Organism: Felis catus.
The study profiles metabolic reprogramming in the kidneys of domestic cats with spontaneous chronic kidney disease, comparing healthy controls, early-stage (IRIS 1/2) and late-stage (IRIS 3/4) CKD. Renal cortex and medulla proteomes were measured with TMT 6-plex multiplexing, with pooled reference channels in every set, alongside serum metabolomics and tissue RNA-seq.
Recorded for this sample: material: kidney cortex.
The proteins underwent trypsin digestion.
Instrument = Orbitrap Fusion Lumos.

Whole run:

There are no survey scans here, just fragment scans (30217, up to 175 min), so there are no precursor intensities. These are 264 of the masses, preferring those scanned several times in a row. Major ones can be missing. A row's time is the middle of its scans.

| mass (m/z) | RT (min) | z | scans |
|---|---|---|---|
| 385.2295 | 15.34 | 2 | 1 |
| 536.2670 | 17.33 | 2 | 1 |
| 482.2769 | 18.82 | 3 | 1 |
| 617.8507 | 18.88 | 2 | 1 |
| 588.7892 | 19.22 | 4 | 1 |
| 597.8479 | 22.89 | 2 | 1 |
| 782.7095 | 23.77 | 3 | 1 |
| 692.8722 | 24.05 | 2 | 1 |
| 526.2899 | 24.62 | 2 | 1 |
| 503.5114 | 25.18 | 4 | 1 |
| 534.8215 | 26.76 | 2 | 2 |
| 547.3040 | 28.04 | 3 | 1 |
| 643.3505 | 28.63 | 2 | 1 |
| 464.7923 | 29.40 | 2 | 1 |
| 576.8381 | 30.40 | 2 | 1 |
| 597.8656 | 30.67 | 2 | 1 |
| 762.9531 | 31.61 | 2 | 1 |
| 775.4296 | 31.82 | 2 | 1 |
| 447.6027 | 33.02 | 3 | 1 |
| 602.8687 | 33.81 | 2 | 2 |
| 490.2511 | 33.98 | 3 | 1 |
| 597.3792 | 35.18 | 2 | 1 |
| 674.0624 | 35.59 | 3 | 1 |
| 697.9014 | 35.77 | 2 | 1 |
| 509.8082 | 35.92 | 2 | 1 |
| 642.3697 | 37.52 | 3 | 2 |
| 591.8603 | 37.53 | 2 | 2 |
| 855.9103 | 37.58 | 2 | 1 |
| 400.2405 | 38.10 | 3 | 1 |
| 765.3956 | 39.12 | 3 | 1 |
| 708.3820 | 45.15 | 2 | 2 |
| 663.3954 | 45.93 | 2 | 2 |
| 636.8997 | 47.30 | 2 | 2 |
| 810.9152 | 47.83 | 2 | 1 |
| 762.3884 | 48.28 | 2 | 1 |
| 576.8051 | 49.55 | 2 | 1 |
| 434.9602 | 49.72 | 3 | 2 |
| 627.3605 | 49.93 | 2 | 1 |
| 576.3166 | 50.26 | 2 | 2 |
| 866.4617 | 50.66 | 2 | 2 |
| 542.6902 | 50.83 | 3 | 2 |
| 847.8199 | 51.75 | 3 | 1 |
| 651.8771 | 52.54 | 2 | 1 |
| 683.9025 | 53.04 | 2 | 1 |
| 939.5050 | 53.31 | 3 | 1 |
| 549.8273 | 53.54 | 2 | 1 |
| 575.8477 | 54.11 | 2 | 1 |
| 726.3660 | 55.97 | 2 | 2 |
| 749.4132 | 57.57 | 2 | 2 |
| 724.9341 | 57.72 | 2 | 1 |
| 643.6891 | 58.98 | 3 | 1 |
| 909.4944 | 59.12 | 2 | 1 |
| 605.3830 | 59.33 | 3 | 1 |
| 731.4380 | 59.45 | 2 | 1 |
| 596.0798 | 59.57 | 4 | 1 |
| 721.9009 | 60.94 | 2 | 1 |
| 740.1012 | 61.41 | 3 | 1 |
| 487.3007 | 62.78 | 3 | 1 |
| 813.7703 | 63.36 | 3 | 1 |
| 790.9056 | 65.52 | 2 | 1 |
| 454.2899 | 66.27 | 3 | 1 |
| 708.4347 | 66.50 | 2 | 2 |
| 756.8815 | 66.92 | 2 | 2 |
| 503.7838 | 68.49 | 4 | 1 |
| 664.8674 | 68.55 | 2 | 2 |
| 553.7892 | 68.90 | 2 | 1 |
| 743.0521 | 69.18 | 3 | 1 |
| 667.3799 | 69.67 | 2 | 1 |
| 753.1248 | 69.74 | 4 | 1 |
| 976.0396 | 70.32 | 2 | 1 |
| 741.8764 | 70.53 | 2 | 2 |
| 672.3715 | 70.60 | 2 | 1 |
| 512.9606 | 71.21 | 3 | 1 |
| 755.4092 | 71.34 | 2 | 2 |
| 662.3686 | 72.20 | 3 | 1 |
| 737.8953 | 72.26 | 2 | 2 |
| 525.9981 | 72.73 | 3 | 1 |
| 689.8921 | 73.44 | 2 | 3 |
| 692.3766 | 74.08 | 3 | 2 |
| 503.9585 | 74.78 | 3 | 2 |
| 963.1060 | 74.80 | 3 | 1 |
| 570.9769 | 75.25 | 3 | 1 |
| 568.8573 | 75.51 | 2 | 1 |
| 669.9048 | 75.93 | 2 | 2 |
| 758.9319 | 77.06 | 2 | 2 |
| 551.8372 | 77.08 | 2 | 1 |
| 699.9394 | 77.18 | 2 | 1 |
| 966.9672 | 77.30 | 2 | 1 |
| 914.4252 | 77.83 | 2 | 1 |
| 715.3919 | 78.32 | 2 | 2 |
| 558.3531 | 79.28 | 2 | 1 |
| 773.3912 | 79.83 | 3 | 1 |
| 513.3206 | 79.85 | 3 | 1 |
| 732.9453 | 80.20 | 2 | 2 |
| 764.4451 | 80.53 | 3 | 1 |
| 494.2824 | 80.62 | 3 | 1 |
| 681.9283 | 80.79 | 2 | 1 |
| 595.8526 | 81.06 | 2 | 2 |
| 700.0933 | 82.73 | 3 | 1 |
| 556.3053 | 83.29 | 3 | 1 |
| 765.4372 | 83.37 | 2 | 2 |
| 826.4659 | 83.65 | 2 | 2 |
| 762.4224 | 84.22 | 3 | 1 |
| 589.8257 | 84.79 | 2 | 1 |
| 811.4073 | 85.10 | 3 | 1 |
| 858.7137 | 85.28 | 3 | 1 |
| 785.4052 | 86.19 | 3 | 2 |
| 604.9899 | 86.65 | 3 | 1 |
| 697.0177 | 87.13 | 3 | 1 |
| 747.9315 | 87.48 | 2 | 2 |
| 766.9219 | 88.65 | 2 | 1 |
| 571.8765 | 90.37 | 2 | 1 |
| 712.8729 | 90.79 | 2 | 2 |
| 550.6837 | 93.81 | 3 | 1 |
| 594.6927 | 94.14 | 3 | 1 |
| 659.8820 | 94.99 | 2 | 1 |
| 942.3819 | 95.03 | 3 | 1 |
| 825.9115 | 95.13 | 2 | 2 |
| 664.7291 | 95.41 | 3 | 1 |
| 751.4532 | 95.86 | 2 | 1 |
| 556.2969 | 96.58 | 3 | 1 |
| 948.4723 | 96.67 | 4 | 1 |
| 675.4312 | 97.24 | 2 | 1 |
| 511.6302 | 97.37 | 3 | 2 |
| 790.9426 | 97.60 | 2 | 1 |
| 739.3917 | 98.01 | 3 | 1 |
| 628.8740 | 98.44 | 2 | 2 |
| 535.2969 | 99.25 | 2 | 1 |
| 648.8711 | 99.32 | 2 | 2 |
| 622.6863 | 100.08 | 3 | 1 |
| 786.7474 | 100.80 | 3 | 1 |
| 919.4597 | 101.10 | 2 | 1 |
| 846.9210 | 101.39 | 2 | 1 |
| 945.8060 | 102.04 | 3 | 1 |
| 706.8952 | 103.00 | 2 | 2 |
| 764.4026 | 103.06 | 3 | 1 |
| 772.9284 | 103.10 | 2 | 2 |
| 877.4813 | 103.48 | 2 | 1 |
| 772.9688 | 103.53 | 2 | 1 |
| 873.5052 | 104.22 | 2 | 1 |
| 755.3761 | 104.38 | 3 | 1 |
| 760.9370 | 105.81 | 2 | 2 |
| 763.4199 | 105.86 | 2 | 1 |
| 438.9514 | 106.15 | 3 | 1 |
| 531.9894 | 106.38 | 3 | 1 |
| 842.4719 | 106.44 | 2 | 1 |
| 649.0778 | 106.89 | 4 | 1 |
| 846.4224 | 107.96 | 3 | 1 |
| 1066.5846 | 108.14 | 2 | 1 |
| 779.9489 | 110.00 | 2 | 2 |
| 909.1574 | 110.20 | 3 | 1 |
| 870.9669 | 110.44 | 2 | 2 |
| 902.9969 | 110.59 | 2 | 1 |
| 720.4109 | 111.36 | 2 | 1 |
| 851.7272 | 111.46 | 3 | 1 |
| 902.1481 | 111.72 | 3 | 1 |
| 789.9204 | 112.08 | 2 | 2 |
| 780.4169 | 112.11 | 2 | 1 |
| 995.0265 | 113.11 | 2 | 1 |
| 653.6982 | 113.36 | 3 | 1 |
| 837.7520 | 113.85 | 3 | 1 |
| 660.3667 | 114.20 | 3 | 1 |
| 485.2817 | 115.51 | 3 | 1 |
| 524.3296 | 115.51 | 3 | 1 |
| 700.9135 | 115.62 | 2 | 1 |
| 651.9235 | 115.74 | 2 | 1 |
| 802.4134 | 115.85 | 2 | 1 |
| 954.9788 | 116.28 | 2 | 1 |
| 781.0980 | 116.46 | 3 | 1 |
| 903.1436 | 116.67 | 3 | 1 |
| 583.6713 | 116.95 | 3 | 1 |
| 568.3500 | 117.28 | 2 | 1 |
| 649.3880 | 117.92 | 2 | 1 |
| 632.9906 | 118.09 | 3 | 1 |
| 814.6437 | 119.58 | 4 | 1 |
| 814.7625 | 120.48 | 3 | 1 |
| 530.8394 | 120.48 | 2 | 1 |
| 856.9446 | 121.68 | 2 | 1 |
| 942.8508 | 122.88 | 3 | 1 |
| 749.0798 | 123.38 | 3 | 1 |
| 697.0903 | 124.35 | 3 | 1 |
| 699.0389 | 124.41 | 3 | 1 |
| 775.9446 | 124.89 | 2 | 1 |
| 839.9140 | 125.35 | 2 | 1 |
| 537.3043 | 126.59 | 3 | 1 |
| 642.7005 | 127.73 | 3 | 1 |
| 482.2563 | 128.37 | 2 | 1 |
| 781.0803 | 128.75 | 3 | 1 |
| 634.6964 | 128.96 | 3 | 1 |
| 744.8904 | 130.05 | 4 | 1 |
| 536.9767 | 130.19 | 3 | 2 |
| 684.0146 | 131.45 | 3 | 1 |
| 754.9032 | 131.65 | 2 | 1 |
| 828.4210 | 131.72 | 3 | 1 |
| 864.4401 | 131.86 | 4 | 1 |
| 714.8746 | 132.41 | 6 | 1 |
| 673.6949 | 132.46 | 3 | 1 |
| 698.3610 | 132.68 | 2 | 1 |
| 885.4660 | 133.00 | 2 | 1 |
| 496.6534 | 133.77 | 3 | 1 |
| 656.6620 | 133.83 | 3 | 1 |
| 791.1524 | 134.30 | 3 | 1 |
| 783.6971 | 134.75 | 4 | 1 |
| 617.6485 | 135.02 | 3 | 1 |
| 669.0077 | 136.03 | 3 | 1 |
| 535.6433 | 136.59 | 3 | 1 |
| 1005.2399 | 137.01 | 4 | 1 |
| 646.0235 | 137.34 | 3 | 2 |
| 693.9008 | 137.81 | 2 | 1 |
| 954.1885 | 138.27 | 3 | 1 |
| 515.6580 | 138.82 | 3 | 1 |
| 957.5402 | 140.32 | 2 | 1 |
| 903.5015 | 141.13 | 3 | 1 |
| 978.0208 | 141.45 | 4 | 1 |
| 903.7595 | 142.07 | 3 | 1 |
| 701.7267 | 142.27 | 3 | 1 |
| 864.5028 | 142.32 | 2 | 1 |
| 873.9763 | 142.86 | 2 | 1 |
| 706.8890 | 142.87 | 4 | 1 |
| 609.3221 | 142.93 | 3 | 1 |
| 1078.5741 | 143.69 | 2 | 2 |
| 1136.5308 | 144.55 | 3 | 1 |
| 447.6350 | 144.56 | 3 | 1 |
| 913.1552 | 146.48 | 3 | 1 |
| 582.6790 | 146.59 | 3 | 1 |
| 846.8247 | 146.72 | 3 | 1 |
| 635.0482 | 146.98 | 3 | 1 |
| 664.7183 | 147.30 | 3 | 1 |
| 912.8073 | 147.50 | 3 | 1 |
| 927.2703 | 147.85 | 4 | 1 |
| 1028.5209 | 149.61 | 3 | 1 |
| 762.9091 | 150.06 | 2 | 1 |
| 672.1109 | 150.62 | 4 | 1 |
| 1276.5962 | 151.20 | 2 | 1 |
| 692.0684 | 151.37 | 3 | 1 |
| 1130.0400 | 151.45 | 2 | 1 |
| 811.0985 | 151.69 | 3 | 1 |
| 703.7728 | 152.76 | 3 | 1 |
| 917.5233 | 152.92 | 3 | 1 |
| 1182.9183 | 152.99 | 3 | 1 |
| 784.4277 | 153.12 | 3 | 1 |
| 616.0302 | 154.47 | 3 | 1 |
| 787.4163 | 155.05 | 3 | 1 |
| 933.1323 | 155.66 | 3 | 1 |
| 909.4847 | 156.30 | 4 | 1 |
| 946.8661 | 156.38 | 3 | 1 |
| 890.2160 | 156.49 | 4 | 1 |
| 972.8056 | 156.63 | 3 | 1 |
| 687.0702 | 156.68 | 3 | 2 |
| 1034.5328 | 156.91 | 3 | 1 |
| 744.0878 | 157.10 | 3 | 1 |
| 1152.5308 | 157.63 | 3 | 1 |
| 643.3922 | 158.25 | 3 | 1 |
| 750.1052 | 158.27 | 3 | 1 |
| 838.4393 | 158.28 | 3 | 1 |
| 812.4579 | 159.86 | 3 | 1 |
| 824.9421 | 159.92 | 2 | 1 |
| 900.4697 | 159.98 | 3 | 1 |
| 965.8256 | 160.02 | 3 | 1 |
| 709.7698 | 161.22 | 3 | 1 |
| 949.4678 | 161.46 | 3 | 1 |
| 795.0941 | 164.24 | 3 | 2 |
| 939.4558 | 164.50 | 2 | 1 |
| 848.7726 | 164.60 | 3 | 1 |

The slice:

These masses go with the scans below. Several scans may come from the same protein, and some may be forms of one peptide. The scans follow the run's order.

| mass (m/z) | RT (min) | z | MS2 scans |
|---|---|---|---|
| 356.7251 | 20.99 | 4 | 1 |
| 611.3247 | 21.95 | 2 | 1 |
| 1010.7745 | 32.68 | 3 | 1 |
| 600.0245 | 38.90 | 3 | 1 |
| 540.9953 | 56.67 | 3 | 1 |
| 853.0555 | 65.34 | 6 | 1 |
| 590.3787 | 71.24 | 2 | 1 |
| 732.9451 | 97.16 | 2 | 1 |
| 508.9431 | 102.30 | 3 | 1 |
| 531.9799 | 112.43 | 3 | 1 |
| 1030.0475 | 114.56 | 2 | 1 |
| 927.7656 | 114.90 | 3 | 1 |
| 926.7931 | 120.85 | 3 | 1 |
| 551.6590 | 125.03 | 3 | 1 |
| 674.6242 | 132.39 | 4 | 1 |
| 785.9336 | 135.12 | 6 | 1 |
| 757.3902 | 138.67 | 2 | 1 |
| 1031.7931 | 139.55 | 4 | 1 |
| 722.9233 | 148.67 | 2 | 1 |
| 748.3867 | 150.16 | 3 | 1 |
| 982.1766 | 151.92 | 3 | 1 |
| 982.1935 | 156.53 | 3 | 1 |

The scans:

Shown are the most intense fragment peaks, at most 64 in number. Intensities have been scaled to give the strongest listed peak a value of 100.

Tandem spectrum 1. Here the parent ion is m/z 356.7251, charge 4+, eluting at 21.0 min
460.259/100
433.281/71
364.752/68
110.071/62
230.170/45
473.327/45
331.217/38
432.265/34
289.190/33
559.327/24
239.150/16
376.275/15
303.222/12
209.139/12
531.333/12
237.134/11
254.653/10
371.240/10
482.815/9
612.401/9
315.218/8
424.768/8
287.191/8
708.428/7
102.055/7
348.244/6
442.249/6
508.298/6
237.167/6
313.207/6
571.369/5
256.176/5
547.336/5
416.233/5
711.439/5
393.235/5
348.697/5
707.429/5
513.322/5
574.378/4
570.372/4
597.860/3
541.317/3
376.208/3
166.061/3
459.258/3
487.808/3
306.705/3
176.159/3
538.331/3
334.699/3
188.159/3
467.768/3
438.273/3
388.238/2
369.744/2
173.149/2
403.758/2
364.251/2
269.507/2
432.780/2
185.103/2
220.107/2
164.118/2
Suggested sequence: [TMT6plex]-TEVHVRPK[TMT6plex] (prob. 99%)
Peak annotations: [(376.275, "y1"), (473.327, "y2"), (237.167, "y2++"), (315.218, "y3++"), (364.752, "y4++"), (433.281, "y5++"), (289.190, "y5+++"), (482.815, "y6++"), (547.336, "y7++"), (331.217, "b1"), (460.259, "b2"), (559.327, "b3"), (348.697, "b4++"), (612.401, "y3-NH3"), (306.705, "y3-NH3++"), (424.768, "y5-NH3++"), (538.331, "y7-H2O++"), (442.249, "b2-H2O"), (541.317, "b3-H2O"), (467.768, "b6-NH3++"), (303.222, "a1"), (432.265, "a2"), (531.333, "a3"), (209.139, "int VH-CO"), (237.134, "int VH"), (256.176, "int VR"), (393.235, "int HVR"), (102.055, "immonium E"), (110.071, "immonium H"), (230.170, "whole tag")]

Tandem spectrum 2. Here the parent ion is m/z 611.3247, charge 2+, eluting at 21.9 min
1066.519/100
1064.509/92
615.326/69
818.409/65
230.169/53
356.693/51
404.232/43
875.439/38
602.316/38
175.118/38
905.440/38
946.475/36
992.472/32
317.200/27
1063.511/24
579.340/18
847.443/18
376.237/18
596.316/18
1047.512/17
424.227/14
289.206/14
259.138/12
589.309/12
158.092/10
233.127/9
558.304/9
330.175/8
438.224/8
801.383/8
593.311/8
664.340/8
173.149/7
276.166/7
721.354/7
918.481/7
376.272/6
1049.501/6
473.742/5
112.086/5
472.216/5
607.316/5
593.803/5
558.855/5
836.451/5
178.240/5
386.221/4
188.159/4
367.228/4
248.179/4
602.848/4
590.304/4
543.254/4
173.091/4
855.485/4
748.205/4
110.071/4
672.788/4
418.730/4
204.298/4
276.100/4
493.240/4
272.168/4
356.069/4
Suggested sequence: [TMT6plex]-SSPGGPYATR (prob. 99%)
Peak annotations: [(175.118, "y1"), (276.166, "y2"), (607.316, "y5"), (664.340, "y6"), (721.354, "y7"), (818.409, "y8"), (905.440, "y9"), (317.200, "b1"), (404.232, "b2"), (558.304, "b4"), (615.326, "b5"), (875.439, "b7"), (946.475, "b8"), (158.092, "y1-NH3"), (259.138, "y2-NH3"), (330.175, "y3-NH3"), (493.240, "y4-NH3"), (589.309, "y5-H2O"), (801.383, "y8-NH3"), (386.221, "b2-H2O"), (289.206, "a1"), (376.237, "a2"), (847.443, "a7"), (918.481, "a8"), (602.316, "p-H2O++"), (173.091, "int AT"), (472.216, "int PGGPY"), (543.254, "int PGGPYA"), (112.086, "immonium R-NH3"), (230.169, "whole tag")]

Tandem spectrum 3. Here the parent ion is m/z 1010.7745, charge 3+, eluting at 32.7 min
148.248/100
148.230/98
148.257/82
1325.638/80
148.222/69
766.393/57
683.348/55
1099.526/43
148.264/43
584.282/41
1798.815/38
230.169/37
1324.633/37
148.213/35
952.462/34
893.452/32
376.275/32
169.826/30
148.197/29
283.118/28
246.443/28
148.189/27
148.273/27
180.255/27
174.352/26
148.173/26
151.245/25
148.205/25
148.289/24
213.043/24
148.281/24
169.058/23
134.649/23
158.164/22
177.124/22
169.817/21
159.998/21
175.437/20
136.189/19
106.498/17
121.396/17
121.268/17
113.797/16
Suggested sequence: [TMT6plex]-GHC[Carbamidomethyl]VC[Carbamidomethyl]GQC[Carbamidomethyl]QC[Carbamidomethyl]TEPGAFGETC[Carbamidomethyl]EK[TMT6plex] (prob. 90%)
Peak annotations: [(376.275, "y1"), (766.393, "y4"), (952.462, "y6"), (1099.526, "y7"), (1324.633, "y10"), (584.282, "b3"), (683.348, "b4"), (230.169, "whole tag")]

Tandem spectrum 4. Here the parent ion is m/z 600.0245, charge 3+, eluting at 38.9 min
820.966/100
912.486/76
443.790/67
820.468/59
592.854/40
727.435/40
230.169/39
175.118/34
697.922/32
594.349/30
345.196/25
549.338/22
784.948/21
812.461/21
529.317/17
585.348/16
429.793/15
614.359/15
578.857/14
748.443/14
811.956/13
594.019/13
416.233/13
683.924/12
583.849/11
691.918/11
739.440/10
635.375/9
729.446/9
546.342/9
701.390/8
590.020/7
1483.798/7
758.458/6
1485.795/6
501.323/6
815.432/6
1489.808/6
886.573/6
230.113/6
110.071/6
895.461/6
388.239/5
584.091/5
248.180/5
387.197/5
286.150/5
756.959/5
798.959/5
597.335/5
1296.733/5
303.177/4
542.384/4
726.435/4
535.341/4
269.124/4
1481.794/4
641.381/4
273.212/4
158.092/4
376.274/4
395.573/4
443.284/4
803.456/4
Suggested sequence: [TMT6plex]-DALK[TMT6plex]PNSPLTQR (prob. 99%)
Peak annotations: [(175.118, "y1"), (303.177, "y2"), (614.359, "y5"), (701.390, "y6"), (815.432, "y7"), (912.486, "y8"), (635.375, "y9++"), (691.918, "y10++"), (727.435, "y11++"), (345.196, "b1"), (416.233, "b2"), (529.317, "b3"), (886.573, "b4"), (443.790, "b4++"), (549.338, "b6++"), (592.854, "b7++"), (641.381, "b8++"), (697.922, "b9++"), (748.443, "b10++"), (158.092, "y1-NH3"), (286.150, "y2-NH3"), (387.197, "y3-NH3"), (597.335, "y5-NH3"), (895.461, "y8-NH3"), (583.849, "b7-H2O++"), (739.440, "b10-H2O++"), (388.239, "a2"), (501.323, "a3"), (594.019, "p-H2O+++"), (594.349, "p-NH3+++"), (230.113, "int TQ"), (542.384, "int ALK[TMT6plex]"), (230.169, "whole tag")]

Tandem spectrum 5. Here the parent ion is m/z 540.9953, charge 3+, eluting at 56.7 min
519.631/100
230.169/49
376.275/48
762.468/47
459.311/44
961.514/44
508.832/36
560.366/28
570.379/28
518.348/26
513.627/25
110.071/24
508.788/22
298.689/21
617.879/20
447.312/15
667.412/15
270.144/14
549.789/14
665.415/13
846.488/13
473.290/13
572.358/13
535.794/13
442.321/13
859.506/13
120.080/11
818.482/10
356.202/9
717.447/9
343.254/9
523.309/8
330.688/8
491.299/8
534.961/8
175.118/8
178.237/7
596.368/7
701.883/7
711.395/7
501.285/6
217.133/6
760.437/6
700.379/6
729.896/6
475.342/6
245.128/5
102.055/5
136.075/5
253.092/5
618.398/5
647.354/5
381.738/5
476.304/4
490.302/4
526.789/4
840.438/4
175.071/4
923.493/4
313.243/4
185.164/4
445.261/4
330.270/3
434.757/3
Suggested sequence: SSLVDK[TMT6plex]PFAAK[TMT6plex] (prob. 99%)
Peak annotations: [(376.275, "y1"), (447.312, "y2"), (518.348, "y3"), (665.415, "y4"), (762.468, "y5"), (381.738, "y5++"), (560.366, "y6++"), (617.879, "y7++"), (667.412, "y8++"), (175.071, "b2"), (859.506, "b6"), (270.144, "b3-H2O"), (572.358, "int VDK[TMT6plex]"), (120.080, "immonium F"), (230.169, "whole tag")]

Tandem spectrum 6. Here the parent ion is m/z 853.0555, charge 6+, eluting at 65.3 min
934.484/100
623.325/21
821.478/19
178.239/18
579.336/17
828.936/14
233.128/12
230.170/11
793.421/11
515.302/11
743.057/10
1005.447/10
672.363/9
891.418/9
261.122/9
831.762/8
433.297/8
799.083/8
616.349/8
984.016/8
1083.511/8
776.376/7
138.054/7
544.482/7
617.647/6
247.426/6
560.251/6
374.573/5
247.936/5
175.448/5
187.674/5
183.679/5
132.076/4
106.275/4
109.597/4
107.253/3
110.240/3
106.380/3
Suggested sequence: [TMT6plex]-IGDTC[Carbamidomethyl]DNNQDIDEDGHQNNLDNC[Carbamidomethyl]PYVPNANQADHDK[TMT6plex]DGK[TMT6plex] (prob. 90%)
Peak annotations: [(433.297, "y2"), (579.336, "y6++"), (672.363, "y8++"), (793.421, "y10++"), (828.936, "y11++"), (934.484, "y13++"), (623.325, "y13+++"), (984.016, "y14++"), (743.057, "y16+++"), (515.302, "b3"), (616.349, "b4"), (776.376, "b5"), (1005.447, "b7"), (233.128, "int PY-CO"), (261.122, "int PY"), (230.170, "whole tag")]

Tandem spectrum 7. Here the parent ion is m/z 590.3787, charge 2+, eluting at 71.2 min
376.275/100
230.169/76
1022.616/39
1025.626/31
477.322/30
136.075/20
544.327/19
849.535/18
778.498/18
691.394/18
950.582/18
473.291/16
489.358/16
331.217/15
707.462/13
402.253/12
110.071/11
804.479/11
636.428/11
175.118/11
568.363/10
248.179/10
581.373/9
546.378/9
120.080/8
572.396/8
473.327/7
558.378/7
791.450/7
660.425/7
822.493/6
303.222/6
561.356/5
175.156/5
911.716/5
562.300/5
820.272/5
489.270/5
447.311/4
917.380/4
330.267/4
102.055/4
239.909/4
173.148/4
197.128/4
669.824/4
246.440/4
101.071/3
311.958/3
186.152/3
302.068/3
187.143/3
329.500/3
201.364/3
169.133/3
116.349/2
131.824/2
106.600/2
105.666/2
Suggested sequence: [TMT6plex]-TAAAFLK[TMT6plex] (prob. 99%)
Peak annotations: [(376.275, "y1"), (489.358, "y2"), (636.428, "y3"), (707.462, "y4"), (778.498, "y5"), (849.535, "y6"), (331.217, "b1"), (402.253, "b2"), (473.291, "b3"), (544.327, "b4"), (691.394, "b5"), (804.479, "b6"), (303.222, "a1"), (581.373, "p-H2O++"), (120.080, "immonium F"), (230.169, "whole tag")]

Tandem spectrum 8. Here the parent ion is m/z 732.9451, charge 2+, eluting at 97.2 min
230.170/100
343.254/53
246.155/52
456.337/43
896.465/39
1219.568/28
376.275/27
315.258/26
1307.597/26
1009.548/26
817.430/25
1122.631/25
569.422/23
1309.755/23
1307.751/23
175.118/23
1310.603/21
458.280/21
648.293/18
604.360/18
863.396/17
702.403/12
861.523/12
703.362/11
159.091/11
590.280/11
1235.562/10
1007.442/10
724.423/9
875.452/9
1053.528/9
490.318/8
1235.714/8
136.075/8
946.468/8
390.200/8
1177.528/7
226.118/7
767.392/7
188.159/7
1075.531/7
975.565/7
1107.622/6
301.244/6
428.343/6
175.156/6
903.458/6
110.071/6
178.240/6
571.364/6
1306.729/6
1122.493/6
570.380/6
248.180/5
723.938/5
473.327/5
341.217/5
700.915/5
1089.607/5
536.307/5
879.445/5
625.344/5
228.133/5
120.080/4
Suggested sequence: [TMT6plex]-LLIYENNK[TMT6plex] (prob. 99%)
Peak annotations: [(376.275, "y1"), (490.318, "y2"), (604.360, "y3"), (896.465, "y5"), (1009.548, "y6"), (1122.631, "y7"), (343.254, "b1"), (456.337, "b2"), (569.422, "b3"), (861.523, "b5"), (975.565, "b6"), (1089.607, "b7"), (879.445, "y5-NH3"), (315.258, "a1"), (428.343, "a2"), (723.938, "p-H2O++"), (724.423, "p-NH3++"), (136.075, "immonium Y"), (230.170, "whole tag")]

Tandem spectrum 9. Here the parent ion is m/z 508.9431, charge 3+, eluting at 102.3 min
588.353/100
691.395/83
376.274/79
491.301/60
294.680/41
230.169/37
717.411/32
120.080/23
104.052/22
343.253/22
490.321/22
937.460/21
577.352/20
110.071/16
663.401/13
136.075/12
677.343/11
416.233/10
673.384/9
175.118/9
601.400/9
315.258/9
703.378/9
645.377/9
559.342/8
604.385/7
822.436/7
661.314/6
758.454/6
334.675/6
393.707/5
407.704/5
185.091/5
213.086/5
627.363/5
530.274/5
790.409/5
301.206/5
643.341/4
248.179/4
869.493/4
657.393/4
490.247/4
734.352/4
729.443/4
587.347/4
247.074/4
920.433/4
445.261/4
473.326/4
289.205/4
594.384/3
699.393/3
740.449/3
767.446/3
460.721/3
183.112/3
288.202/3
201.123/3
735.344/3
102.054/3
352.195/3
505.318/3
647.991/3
Suggested sequence: [TMT6plex]-IFSNMDPDK[TMT6plex] (prob. 99%)
Peak annotations: [(376.274, "y1"), (491.301, "y2"), (588.353, "y3"), (294.680, "y3++"), (703.378, "y4"), (352.195, "y4++"), (343.253, "b1"), (490.321, "b2"), (577.352, "b3"), (691.395, "b4"), (822.436, "b5"), (937.460, "b6"), (559.342, "b3-H2O"), (673.384, "b4-H2O"), (920.433, "b6-NH3"), (315.258, "a1"), (663.401, "a4"), (185.091, "int DP-CO"), (213.086, "int DP"), (247.074, "int MD"), (104.052, "immonium M"), (120.080, "immonium F"), (230.169, "whole tag")]
Probable co-eluting peptide: [TMT6plex]-NTVTIYLDK[TMT6plex], charge 3, m/z 508.97; its peaks: b2 445.261, y3 604.385, b4 645.377, b5 758.454, y4 767.446

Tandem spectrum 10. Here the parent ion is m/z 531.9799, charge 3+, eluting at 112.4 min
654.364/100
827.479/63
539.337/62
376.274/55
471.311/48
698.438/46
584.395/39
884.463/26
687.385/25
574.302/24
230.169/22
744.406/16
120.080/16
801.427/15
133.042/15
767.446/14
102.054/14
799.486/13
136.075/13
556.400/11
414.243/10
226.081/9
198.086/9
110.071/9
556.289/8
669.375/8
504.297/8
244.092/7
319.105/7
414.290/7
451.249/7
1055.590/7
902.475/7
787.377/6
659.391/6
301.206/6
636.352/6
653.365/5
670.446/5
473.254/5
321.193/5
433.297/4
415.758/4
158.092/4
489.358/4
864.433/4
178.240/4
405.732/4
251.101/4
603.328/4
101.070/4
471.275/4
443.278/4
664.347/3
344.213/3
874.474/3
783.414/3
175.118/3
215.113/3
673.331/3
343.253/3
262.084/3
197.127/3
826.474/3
Suggested sequence: [TMT6plex]-ALGLNEIDYK[TMT6plex] (prob. 99%)
Peak annotations: [(376.274, "y1"), (539.337, "y2"), (654.364, "y3"), (767.446, "y4"), (301.206, "b1"), (414.290, "b2"), (471.311, "b3"), (584.395, "b4"), (698.438, "b5"), (827.479, "b6"), (1055.590, "b8"), (636.352, "y3-H2O"), (556.400, "a4"), (670.446, "a5"), (799.486, "a6"), (226.081, "int NE-H2O"), (244.092, "int NE"), (102.054, "immonium E"), (136.075, "immonium Y"), (230.169, "whole tag")]

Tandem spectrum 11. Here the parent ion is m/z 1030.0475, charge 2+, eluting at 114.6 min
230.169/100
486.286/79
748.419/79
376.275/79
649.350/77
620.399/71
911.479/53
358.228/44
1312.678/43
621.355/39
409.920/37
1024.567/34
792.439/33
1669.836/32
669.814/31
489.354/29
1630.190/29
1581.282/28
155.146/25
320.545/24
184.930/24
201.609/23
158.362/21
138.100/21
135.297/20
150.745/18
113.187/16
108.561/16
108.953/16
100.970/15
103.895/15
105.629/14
Suggested sequence: [TMT6plex]-QQYVYLQDGDMIK[TMT6plex] (prob. 99%)
Peak annotations: [(376.275, "y1"), (489.354, "y2"), (620.399, "y3"), (792.439, "y5"), (358.228, "b1"), (486.286, "b2"), (649.350, "b3"), (748.419, "b4"), (911.479, "b5"), (1024.567, "b6"), (621.355, "a3"), (230.169, "whole tag")]

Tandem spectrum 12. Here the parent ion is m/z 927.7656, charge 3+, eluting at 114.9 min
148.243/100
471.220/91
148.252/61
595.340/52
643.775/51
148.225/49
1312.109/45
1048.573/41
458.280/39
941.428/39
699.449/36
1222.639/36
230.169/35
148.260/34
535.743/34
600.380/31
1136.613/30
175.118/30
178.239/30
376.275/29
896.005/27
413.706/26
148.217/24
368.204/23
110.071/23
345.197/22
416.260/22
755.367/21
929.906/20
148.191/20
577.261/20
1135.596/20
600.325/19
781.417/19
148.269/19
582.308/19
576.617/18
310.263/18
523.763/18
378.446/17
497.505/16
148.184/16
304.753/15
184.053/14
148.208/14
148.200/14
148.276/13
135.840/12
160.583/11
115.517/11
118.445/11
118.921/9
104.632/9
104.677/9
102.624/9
Suggested sequence: [TMT6plex]-DLHC[Carbamidomethyl]ADETDSGESSSFDVAIIAGR (prob. 99%)
Peak annotations: [(175.118, "y1"), (416.260, "y4"), (600.380, "y6"), (699.449, "y7"), (1048.573, "y10"), (1135.596, "y11"), (1222.639, "y12"), (345.197, "b1"), (458.280, "b2"), (595.340, "b3"), (755.367, "b4"), (413.706, "b5++"), (941.428, "b6"), (471.220, "b6++"), (535.743, "b7++"), (643.775, "b9++"), (577.261, "b8-H2O++"), (110.071, "immonium H"), (230.169, "whole tag")]

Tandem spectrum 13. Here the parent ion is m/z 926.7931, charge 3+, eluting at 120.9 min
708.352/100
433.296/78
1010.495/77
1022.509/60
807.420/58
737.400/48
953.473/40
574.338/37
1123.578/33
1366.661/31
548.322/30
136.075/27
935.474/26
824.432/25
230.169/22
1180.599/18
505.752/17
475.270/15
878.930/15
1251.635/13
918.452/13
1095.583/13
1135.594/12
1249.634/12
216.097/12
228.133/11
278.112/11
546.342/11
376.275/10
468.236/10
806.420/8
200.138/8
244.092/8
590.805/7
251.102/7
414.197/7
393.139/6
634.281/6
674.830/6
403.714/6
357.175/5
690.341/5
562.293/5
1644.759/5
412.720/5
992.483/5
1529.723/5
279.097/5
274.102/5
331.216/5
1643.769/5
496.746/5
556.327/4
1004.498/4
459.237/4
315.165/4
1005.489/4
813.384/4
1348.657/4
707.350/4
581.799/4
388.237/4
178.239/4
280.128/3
Suggested sequence: unassigned

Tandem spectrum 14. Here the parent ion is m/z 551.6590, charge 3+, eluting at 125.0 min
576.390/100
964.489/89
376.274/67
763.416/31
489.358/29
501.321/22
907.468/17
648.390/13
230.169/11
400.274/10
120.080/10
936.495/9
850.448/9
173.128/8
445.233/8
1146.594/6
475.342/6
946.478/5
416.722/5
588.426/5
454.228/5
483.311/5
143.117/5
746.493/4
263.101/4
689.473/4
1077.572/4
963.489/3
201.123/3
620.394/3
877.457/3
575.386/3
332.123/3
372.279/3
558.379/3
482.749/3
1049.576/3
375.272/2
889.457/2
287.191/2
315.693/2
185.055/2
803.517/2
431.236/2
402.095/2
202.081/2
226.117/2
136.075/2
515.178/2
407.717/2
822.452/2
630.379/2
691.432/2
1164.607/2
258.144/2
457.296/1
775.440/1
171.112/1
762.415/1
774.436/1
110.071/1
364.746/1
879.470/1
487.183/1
Suggested sequence: [TMT6plex]-GITFDSGGISIK[TMT6plex] (prob. 99%)
Peak annotations: [(376.274, "y1"), (489.358, "y2"), (576.390, "y3"), (689.473, "y4"), (746.493, "y5"), (803.517, "y6"), (287.191, "b1"), (400.274, "b2"), (501.321, "b3"), (648.390, "b4"), (763.416, "b5"), (850.448, "b6"), (907.468, "b7"), (964.489, "b8"), (1077.572, "b9"), (1164.607, "b10"), (558.379, "y3-H2O"), (364.746, "y5-H2O++"), (483.311, "b3-H2O"), (630.379, "b4-H2O"), (889.457, "b7-H2O"), (946.478, "b8-H2O"), (1146.594, "b10-H2O"), (372.279, "a2"), (620.394, "a4"), (822.452, "a6"), (879.470, "a7"), (936.495, "a8"), (1049.576, "a9"), (143.117, "int GI-CO"), (171.112, "int GI"), (173.128, "int IS-CO"), (201.123, "int IS"), (202.081, "int SGG"), (258.144, "int GIS"), (263.101, "int FD"), (120.080, "immonium F"), (230.169, "whole tag")]

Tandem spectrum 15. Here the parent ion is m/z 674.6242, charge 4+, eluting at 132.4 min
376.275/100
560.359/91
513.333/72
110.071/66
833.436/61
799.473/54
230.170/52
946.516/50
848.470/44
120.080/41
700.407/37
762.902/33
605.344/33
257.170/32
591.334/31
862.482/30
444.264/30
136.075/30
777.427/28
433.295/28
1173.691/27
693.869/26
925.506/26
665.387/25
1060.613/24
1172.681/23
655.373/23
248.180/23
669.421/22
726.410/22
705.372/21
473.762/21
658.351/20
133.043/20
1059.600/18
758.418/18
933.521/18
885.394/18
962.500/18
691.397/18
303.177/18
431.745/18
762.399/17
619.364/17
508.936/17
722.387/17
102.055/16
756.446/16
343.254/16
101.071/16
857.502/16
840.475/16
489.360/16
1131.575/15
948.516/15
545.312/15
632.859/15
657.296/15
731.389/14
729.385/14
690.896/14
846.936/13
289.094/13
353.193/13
Suggested sequence: [TMT6plex]-DVFNQLLIHAALNC[Carbamidomethyl]TSGVHK[TMT6plex] (prob. 99%)
Peak annotations: [(376.275, "y1"), (513.333, "y2"), (257.170, "y2++"), (669.421, "y4"), (756.446, "y5"), (857.502, "y6"), (1131.575, "y8"), (658.351, "y10++"), (693.869, "y11++"), (762.399, "y12++"), (444.264, "b2"), (591.334, "b3"), (705.372, "b4"), (833.436, "b5"), (946.516, "b6"), (1059.600, "b7"), (1172.681, "b8"), (655.373, "b9++"), (690.896, "b10++"), (726.410, "b11++"), (840.475, "y6-NH3"), (101.071, "immonium Q"), (110.071, "immonium H"), (120.080, "immonium F"), (133.043, "immonium C(cam)"), (230.170, "whole tag"), (691.397, "b10++ iso1"), (1173.691, "b8 iso1")]

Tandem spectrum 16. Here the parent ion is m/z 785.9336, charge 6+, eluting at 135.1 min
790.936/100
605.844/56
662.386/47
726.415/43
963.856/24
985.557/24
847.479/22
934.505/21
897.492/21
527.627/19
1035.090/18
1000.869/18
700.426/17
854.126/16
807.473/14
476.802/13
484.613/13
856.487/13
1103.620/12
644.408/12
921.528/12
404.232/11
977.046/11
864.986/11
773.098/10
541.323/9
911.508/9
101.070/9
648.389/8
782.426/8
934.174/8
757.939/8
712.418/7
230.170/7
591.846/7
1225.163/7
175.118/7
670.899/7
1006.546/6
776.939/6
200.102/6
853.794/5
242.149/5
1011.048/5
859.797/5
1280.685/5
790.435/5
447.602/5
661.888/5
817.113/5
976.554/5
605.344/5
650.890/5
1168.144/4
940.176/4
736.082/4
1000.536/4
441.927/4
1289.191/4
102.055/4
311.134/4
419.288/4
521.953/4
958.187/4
Suggested sequence: [TMT6plex]-K[TMT6plex]LHDEEIQELQAQIQDQHVQIDVDVSK[TMT6plex]PDLTAALR (prob. 99%)
Peak annotations: [(175.118, "y1"), (644.408, "y6"), (856.487, "y8"), (650.890, "y10++"), (700.426, "y11++"), (757.939, "y12++"), (807.473, "y13++"), (864.986, "y14++"), (921.528, "y15++"), (985.557, "y16++"), (1035.090, "y17++"), (1103.620, "y18++"), (736.082, "y18+++"), (1225.163, "y20++"), (817.113, "y20+++"), (1289.191, "y21++"), (859.797, "y21+++"), (897.492, "y22+++"), (940.176, "y23+++"), (963.856, "y24+++"), (1006.546, "y25+++"), (419.288, "b3++"), (476.802, "b4++"), (541.323, "b5++"), (605.844, "b6++"), (404.232, "b6+++"), (662.386, "b7++"), (441.927, "b7+++"), (726.415, "b8++"), (484.613, "b8+++"), (790.936, "b9++"), (527.627, "b9+++"), (847.479, "b10++"), (911.508, "b11++"), (1011.048, "b13++"), (976.554, "y16-H2O++"), (977.046, "y16-NH3++"), (1280.685, "y21-NH3++"), (782.426, "b9-NH3++"), (200.102, "int QA"), (242.149, "int IQ"), (101.070, "immonium Q"), (102.055, "immonium E"), (230.170, "whole tag")]

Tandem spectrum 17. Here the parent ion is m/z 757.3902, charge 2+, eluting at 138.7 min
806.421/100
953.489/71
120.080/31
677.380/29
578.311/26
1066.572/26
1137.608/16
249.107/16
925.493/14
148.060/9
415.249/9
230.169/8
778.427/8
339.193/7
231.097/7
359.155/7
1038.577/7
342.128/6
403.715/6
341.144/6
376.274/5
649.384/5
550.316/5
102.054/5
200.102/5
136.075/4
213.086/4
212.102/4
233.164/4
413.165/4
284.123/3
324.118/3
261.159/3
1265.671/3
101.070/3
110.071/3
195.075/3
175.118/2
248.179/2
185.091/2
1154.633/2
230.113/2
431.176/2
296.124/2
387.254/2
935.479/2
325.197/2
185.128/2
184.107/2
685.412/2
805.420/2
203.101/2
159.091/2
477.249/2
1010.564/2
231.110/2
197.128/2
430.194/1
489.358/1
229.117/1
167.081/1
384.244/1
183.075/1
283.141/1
Suggested sequence: [TMT6plex]-GQYVEFLAQTE (prob. 99%)
Peak annotations: [(148.060, "y1"), (249.107, "y2"), (415.249, "b2"), (578.311, "b3"), (677.380, "b4"), (806.421, "b5"), (953.489, "b6"), (1066.572, "b7"), (1137.608, "b8"), (1265.671, "b9"), (231.097, "y2-H2O"), (359.155, "y3-H2O"), (430.194, "y4-H2O"), (431.176, "y4-NH3"), (935.479, "b6-H2O"), (387.254, "a2"), (550.316, "a3"), (649.384, "a4"), (778.427, "a5"), (925.493, "a6"), (1038.577, "a7"), (185.128, "int LA"), (200.102, "int AQ"), (212.102, "int QT-H2O"), (229.117, "int VE"), (230.113, "int QT"), (233.164, "int FL-CO"), (261.159, "int FL"), (101.070, "immonium Q"), (102.054, "immonium E"), (120.080, "immonium F"), (136.075, "immonium Y"), (230.169, "whole tag")]

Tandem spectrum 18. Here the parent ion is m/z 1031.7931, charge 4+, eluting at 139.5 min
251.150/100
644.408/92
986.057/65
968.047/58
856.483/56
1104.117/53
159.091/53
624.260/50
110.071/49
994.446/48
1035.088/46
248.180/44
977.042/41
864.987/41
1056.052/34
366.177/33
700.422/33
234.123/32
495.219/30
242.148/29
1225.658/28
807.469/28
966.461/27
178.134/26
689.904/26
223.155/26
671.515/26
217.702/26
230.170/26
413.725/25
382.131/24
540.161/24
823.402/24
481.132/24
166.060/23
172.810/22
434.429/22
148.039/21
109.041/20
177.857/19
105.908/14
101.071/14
Compared with scan 16, this peptide measures about 586.41 Da lighter. Recurring here: scan 16's y6, y8, y11++, y13++, y14++ and y17++.
Suggested sequence: LHDEEIQELQAQIQDQHVQIDVDVSK[TMT6plex]PDLTAALR (prob. 90%)
Peak annotations: [(644.408, "y6"), (856.483, "y8"), (700.422, "y11++"), (807.469, "y13++"), (864.987, "y14++"), (1035.088, "y17++"), (251.150, "b2"), (366.177, "b3"), (495.219, "b4"), (624.260, "b5"), (994.446, "b8"), (977.042, "y16-NH3++"), (223.155, "a2"), (242.148, "int IQ"), (101.071, "immonium Q"), (110.071, "immonium H"), (230.170, "whole tag")]

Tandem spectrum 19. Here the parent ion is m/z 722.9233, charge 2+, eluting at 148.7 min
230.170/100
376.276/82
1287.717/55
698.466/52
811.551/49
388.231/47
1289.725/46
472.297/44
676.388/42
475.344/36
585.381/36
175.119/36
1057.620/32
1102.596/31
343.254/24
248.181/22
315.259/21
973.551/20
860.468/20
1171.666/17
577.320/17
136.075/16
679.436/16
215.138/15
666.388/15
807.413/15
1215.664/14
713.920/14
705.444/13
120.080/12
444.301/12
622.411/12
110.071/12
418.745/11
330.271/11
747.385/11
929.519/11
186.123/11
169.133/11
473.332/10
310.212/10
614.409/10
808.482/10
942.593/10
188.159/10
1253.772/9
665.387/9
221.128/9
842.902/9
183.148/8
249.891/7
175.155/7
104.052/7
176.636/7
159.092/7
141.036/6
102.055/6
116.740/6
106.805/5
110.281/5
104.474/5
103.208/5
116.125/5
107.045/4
Suggested sequence: [TMT6plex]-LELLLMDNVR (prob. 99%)
Peak annotations: [(175.119, "y1"), (388.231, "y3"), (747.385, "y6"), (860.468, "y7"), (973.551, "y8"), (1102.596, "y9"), (343.254, "b1"), (472.297, "b2"), (585.381, "b3"), (698.466, "b4"), (811.551, "b5"), (942.593, "b6"), (1057.620, "b7"), (1171.666, "b8"), (315.259, "a1"), (444.301, "a2"), (713.920, "p-H2O++"), (102.055, "immonium E"), (104.052, "immonium M"), (230.170, "whole tag")]

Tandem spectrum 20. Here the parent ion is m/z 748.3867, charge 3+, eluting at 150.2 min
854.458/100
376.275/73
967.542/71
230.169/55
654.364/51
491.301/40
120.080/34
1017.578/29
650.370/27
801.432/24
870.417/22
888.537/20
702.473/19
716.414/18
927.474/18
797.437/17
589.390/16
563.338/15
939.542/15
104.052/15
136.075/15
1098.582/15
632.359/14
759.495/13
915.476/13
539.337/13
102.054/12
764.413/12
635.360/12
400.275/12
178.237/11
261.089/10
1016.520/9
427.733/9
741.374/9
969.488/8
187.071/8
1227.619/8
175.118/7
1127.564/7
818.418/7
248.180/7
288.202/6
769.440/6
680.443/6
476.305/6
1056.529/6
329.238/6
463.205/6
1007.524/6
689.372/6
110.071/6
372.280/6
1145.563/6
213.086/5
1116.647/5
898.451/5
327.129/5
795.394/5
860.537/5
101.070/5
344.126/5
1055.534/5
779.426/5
Suggested sequence: [TMT6plex]-GIYSFGLMETNFYDK[TMT6plex] (prob. 99%)
Peak annotations: [(376.275, "y1"), (491.301, "y2"), (654.364, "y3"), (801.432, "y4"), (915.476, "y5"), (1016.520, "y6"), (1145.563, "y7"), (400.275, "b2"), (563.338, "b3"), (650.370, "b4"), (797.437, "b5"), (854.458, "b6"), (967.542, "b7"), (1098.582, "b8"), (1227.619, "b9"), (898.451, "y5-NH3"), (1127.564, "y7-H2O"), (632.359, "b4-H2O"), (779.426, "b5-H2O"), (372.280, "a2"), (769.440, "a5"), (939.542, "a7"), (261.089, "int ME"), (102.054, "immonium E"), (104.052, "immonium M"), (120.080, "immonium F"), (136.075, "immonium Y"), (230.169, "whole tag")]

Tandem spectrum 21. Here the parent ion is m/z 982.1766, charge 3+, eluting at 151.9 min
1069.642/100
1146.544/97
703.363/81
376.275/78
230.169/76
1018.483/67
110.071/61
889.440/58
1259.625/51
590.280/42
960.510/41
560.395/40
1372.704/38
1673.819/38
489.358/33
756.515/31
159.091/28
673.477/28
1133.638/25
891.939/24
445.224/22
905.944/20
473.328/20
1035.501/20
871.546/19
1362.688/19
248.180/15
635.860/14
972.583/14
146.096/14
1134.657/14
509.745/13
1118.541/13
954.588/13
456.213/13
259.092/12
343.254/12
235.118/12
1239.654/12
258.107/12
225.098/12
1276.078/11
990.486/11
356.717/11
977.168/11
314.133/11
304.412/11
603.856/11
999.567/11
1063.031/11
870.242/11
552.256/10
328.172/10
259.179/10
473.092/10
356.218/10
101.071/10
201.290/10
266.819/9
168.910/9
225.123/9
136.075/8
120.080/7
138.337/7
Suggested sequence: [TMT6plex]-AC[Carbamidomethyl]ELWEQILWDHPTDM[Oxidation]LALK[TMT6plex] picked at isotope +1 (prob. 95%)
Peak annotations: [(376.275, "y1"), (489.358, "y2"), (560.395, "y3"), (673.477, "y4"), (1133.638, "y8"), (635.860, "y9++"), (590.280, "b3"), (703.363, "b4"), (889.440, "b5"), (1018.483, "b6"), (1146.544, "b7"), (1259.625, "b8"), (1372.704, "b9"), (1673.819, "b11"), (905.944, "b12++"), (756.515, "y5-CH4SO"), (871.546, "y6-CH4SO"), (1069.642, "y8-CH4SO"), (603.856, "y9-CH4SO++"), (990.486, "a6"), (1118.541, "a7"), (960.510, "p-CH4SO+++"), (235.118, "int HP"), (258.107, "int EQ"), (314.133, "int PTD"), (552.256, "int LWDH"), (101.071, "immonium Q"), (110.071, "immonium H"), (159.091, "immonium W"), (230.169, "whole tag")]

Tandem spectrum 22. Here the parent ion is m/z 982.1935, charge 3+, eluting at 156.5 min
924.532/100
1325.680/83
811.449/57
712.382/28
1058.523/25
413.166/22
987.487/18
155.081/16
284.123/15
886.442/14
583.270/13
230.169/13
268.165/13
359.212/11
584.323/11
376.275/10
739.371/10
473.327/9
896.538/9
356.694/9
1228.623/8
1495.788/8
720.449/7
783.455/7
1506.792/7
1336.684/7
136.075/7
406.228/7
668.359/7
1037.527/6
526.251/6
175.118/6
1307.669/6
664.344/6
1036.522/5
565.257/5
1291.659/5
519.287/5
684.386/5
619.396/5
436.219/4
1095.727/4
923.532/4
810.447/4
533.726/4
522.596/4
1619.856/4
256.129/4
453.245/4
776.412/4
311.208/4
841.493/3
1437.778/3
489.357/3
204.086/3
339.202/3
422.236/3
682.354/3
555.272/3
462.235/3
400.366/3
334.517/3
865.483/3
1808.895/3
Suggested sequence: [TMT6plex]-EPQQVIPGEELGLPGLATFGYSLSGR (prob. 99%)
Peak annotations: [(175.118, "y1"), (519.287, "y5"), (682.354, "y6"), (739.371, "y7"), (886.442, "y8"), (987.487, "y9"), (1058.523, "y10"), (1228.623, "y12"), (1325.680, "y13"), (1495.788, "y15"), (359.212, "b1"), (584.323, "b3"), (712.382, "b4"), (811.449, "b5"), (924.532, "b6"), (1336.684, "b10"), (1506.792, "b12"), (664.344, "y6-H2O"), (1307.669, "y13-H2O"), (684.386, "a4"), (783.455, "a5"), (896.538, "a6"), (155.081, "int PG"), (268.165, "int IPG"), (284.123, "int PGE"), (339.202, "int PGLA"), (413.166, "int PGEE"), (453.245, "int PQQV"), (526.251, "int PGEEL"), (583.270, "int PGEELG"), (136.075, "immonium Y"), (230.169, "whole tag")]

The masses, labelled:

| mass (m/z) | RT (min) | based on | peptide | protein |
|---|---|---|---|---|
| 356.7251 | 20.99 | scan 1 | [TMT6plex]-TEVHVRPK[TMT6plex] | LAP3 |
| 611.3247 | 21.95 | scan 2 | [TMT6plex]-SSPGGPYATR | VIM |
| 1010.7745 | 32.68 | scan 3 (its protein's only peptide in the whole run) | [TMT6plex]-GHC[Carbamidomethyl]VC[Carbamidomethyl]GQC[Carbamidomethyl]QC[Carbamidomethyl]TEPGAFGETC[Carbamidomethyl]EK[TMT6plex] | ITGB5 (rests on one peptide) |
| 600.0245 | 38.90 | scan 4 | [TMT6plex]-DALK[TMT6plex]PNSPLTQR | TTC38 |
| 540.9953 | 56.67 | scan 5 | SSLVDK[TMT6plex]PFAAK[TMT6plex] | FHL2 |
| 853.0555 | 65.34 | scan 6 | [TMT6plex]-IGDTC[Carbamidomethyl]DNNQDIDEDGHQNNLDNC[Carbamidomethyl]PYVPNANQADHDK[TMT6plex]DGK[TMT6plex] | THBS1 |
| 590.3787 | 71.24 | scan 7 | [TMT6plex]-TAAAFLK[TMT6plex] | LAP3 |
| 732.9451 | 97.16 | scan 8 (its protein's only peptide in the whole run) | [TMT6plex]-LLIYENNK[TMT6plex] | Ig lambda variable (A0A291NH73) (rests on one peptide) |
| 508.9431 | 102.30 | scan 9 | [TMT6plex]-IFSNMDPDK[TMT6plex] | LACTB2 |
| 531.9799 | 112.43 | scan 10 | [TMT6plex]-ALGLNEIDYK[TMT6plex] | MYO6 |
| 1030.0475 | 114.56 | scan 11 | [TMT6plex]-QQYVYLQDGDMIK[TMT6plex] | LACTB2 |
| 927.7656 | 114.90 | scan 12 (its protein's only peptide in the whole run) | [TMT6plex]-DLHC[Carbamidomethyl]ADETDSGESSSFDVAIIAGR | AP4B1 (rests on one peptide) |
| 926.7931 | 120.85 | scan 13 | not assigned | - |
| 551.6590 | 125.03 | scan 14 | [TMT6plex]-GITFDSGGISIK[TMT6plex] | LAP3 |
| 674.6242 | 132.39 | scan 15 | [TMT6plex]-DVFNQLLIHAALNC[Carbamidomethyl]TSGVHK[TMT6plex] | TTC38 |
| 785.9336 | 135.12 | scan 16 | [TMT6plex]-K[TMT6plex]LHDEEIQELQAQIQDQHVQIDVDVSK[TMT6plex]PDLTAALR | VIM |
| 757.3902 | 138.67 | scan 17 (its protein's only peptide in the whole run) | [TMT6plex]-GQYVEFLAQTE | ADI1 (rests on one peptide) |
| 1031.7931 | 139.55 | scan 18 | LHDEEIQELQAQIQDQHVQIDVDVSK[TMT6plex]PDLTAALR | VIM |
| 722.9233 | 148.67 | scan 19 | [TMT6plex]-LELLLMDNVR | ITGA3 |
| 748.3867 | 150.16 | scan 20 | [TMT6plex]-GIYSFGLMETNFYDK[TMT6plex] | TTC38 |
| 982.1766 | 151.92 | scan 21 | [TMT6plex]-AC[Carbamidomethyl]ELWEQILWDHPTDM[Oxidation]LALK[TMT6plex] picked at isotope +1 | TTC38 |
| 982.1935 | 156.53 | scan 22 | [TMT6plex]-EPQQVIPGEELGLPGLATFGYSLSGR | ITGA3 |

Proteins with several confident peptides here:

- Scans 1, 7 and 14: 3 peptides of Cytosol aminopeptidase (LAP3, A0ABI7ZFA4). These scans cover residues 230-237, 283-294 and 463-469 of its 519 residues.
- Scans 2, 16 and 18: 3 peptides of Vimentin (VIM, A0ABI7YXG4). These scans cover residues 55-64 and 236-270 of its 466 residues.
- Scans 4, 15, 20 and 21: 4 peptides of Tetratricopeptide repeat protein 38 (TTC38, A0ABI8A2M0). These scans cover residues 127-146, 184-198, 376-395 and 406-417 of its 429 residues.
- Scans 9 and 11: 2 peptides of Endoribonuclease LACTB2 (LACTB2, A0ABI7W6Y1). These scans cover residues 119-131 and 274-282 of its 288 residues.
- Scans 19 and 22: 2 peptides of Integrin subunit alpha 3 (ITGA3, A0ABI7Z194). These scans cover residues 447-472 and 588-597 of its 1086 residues.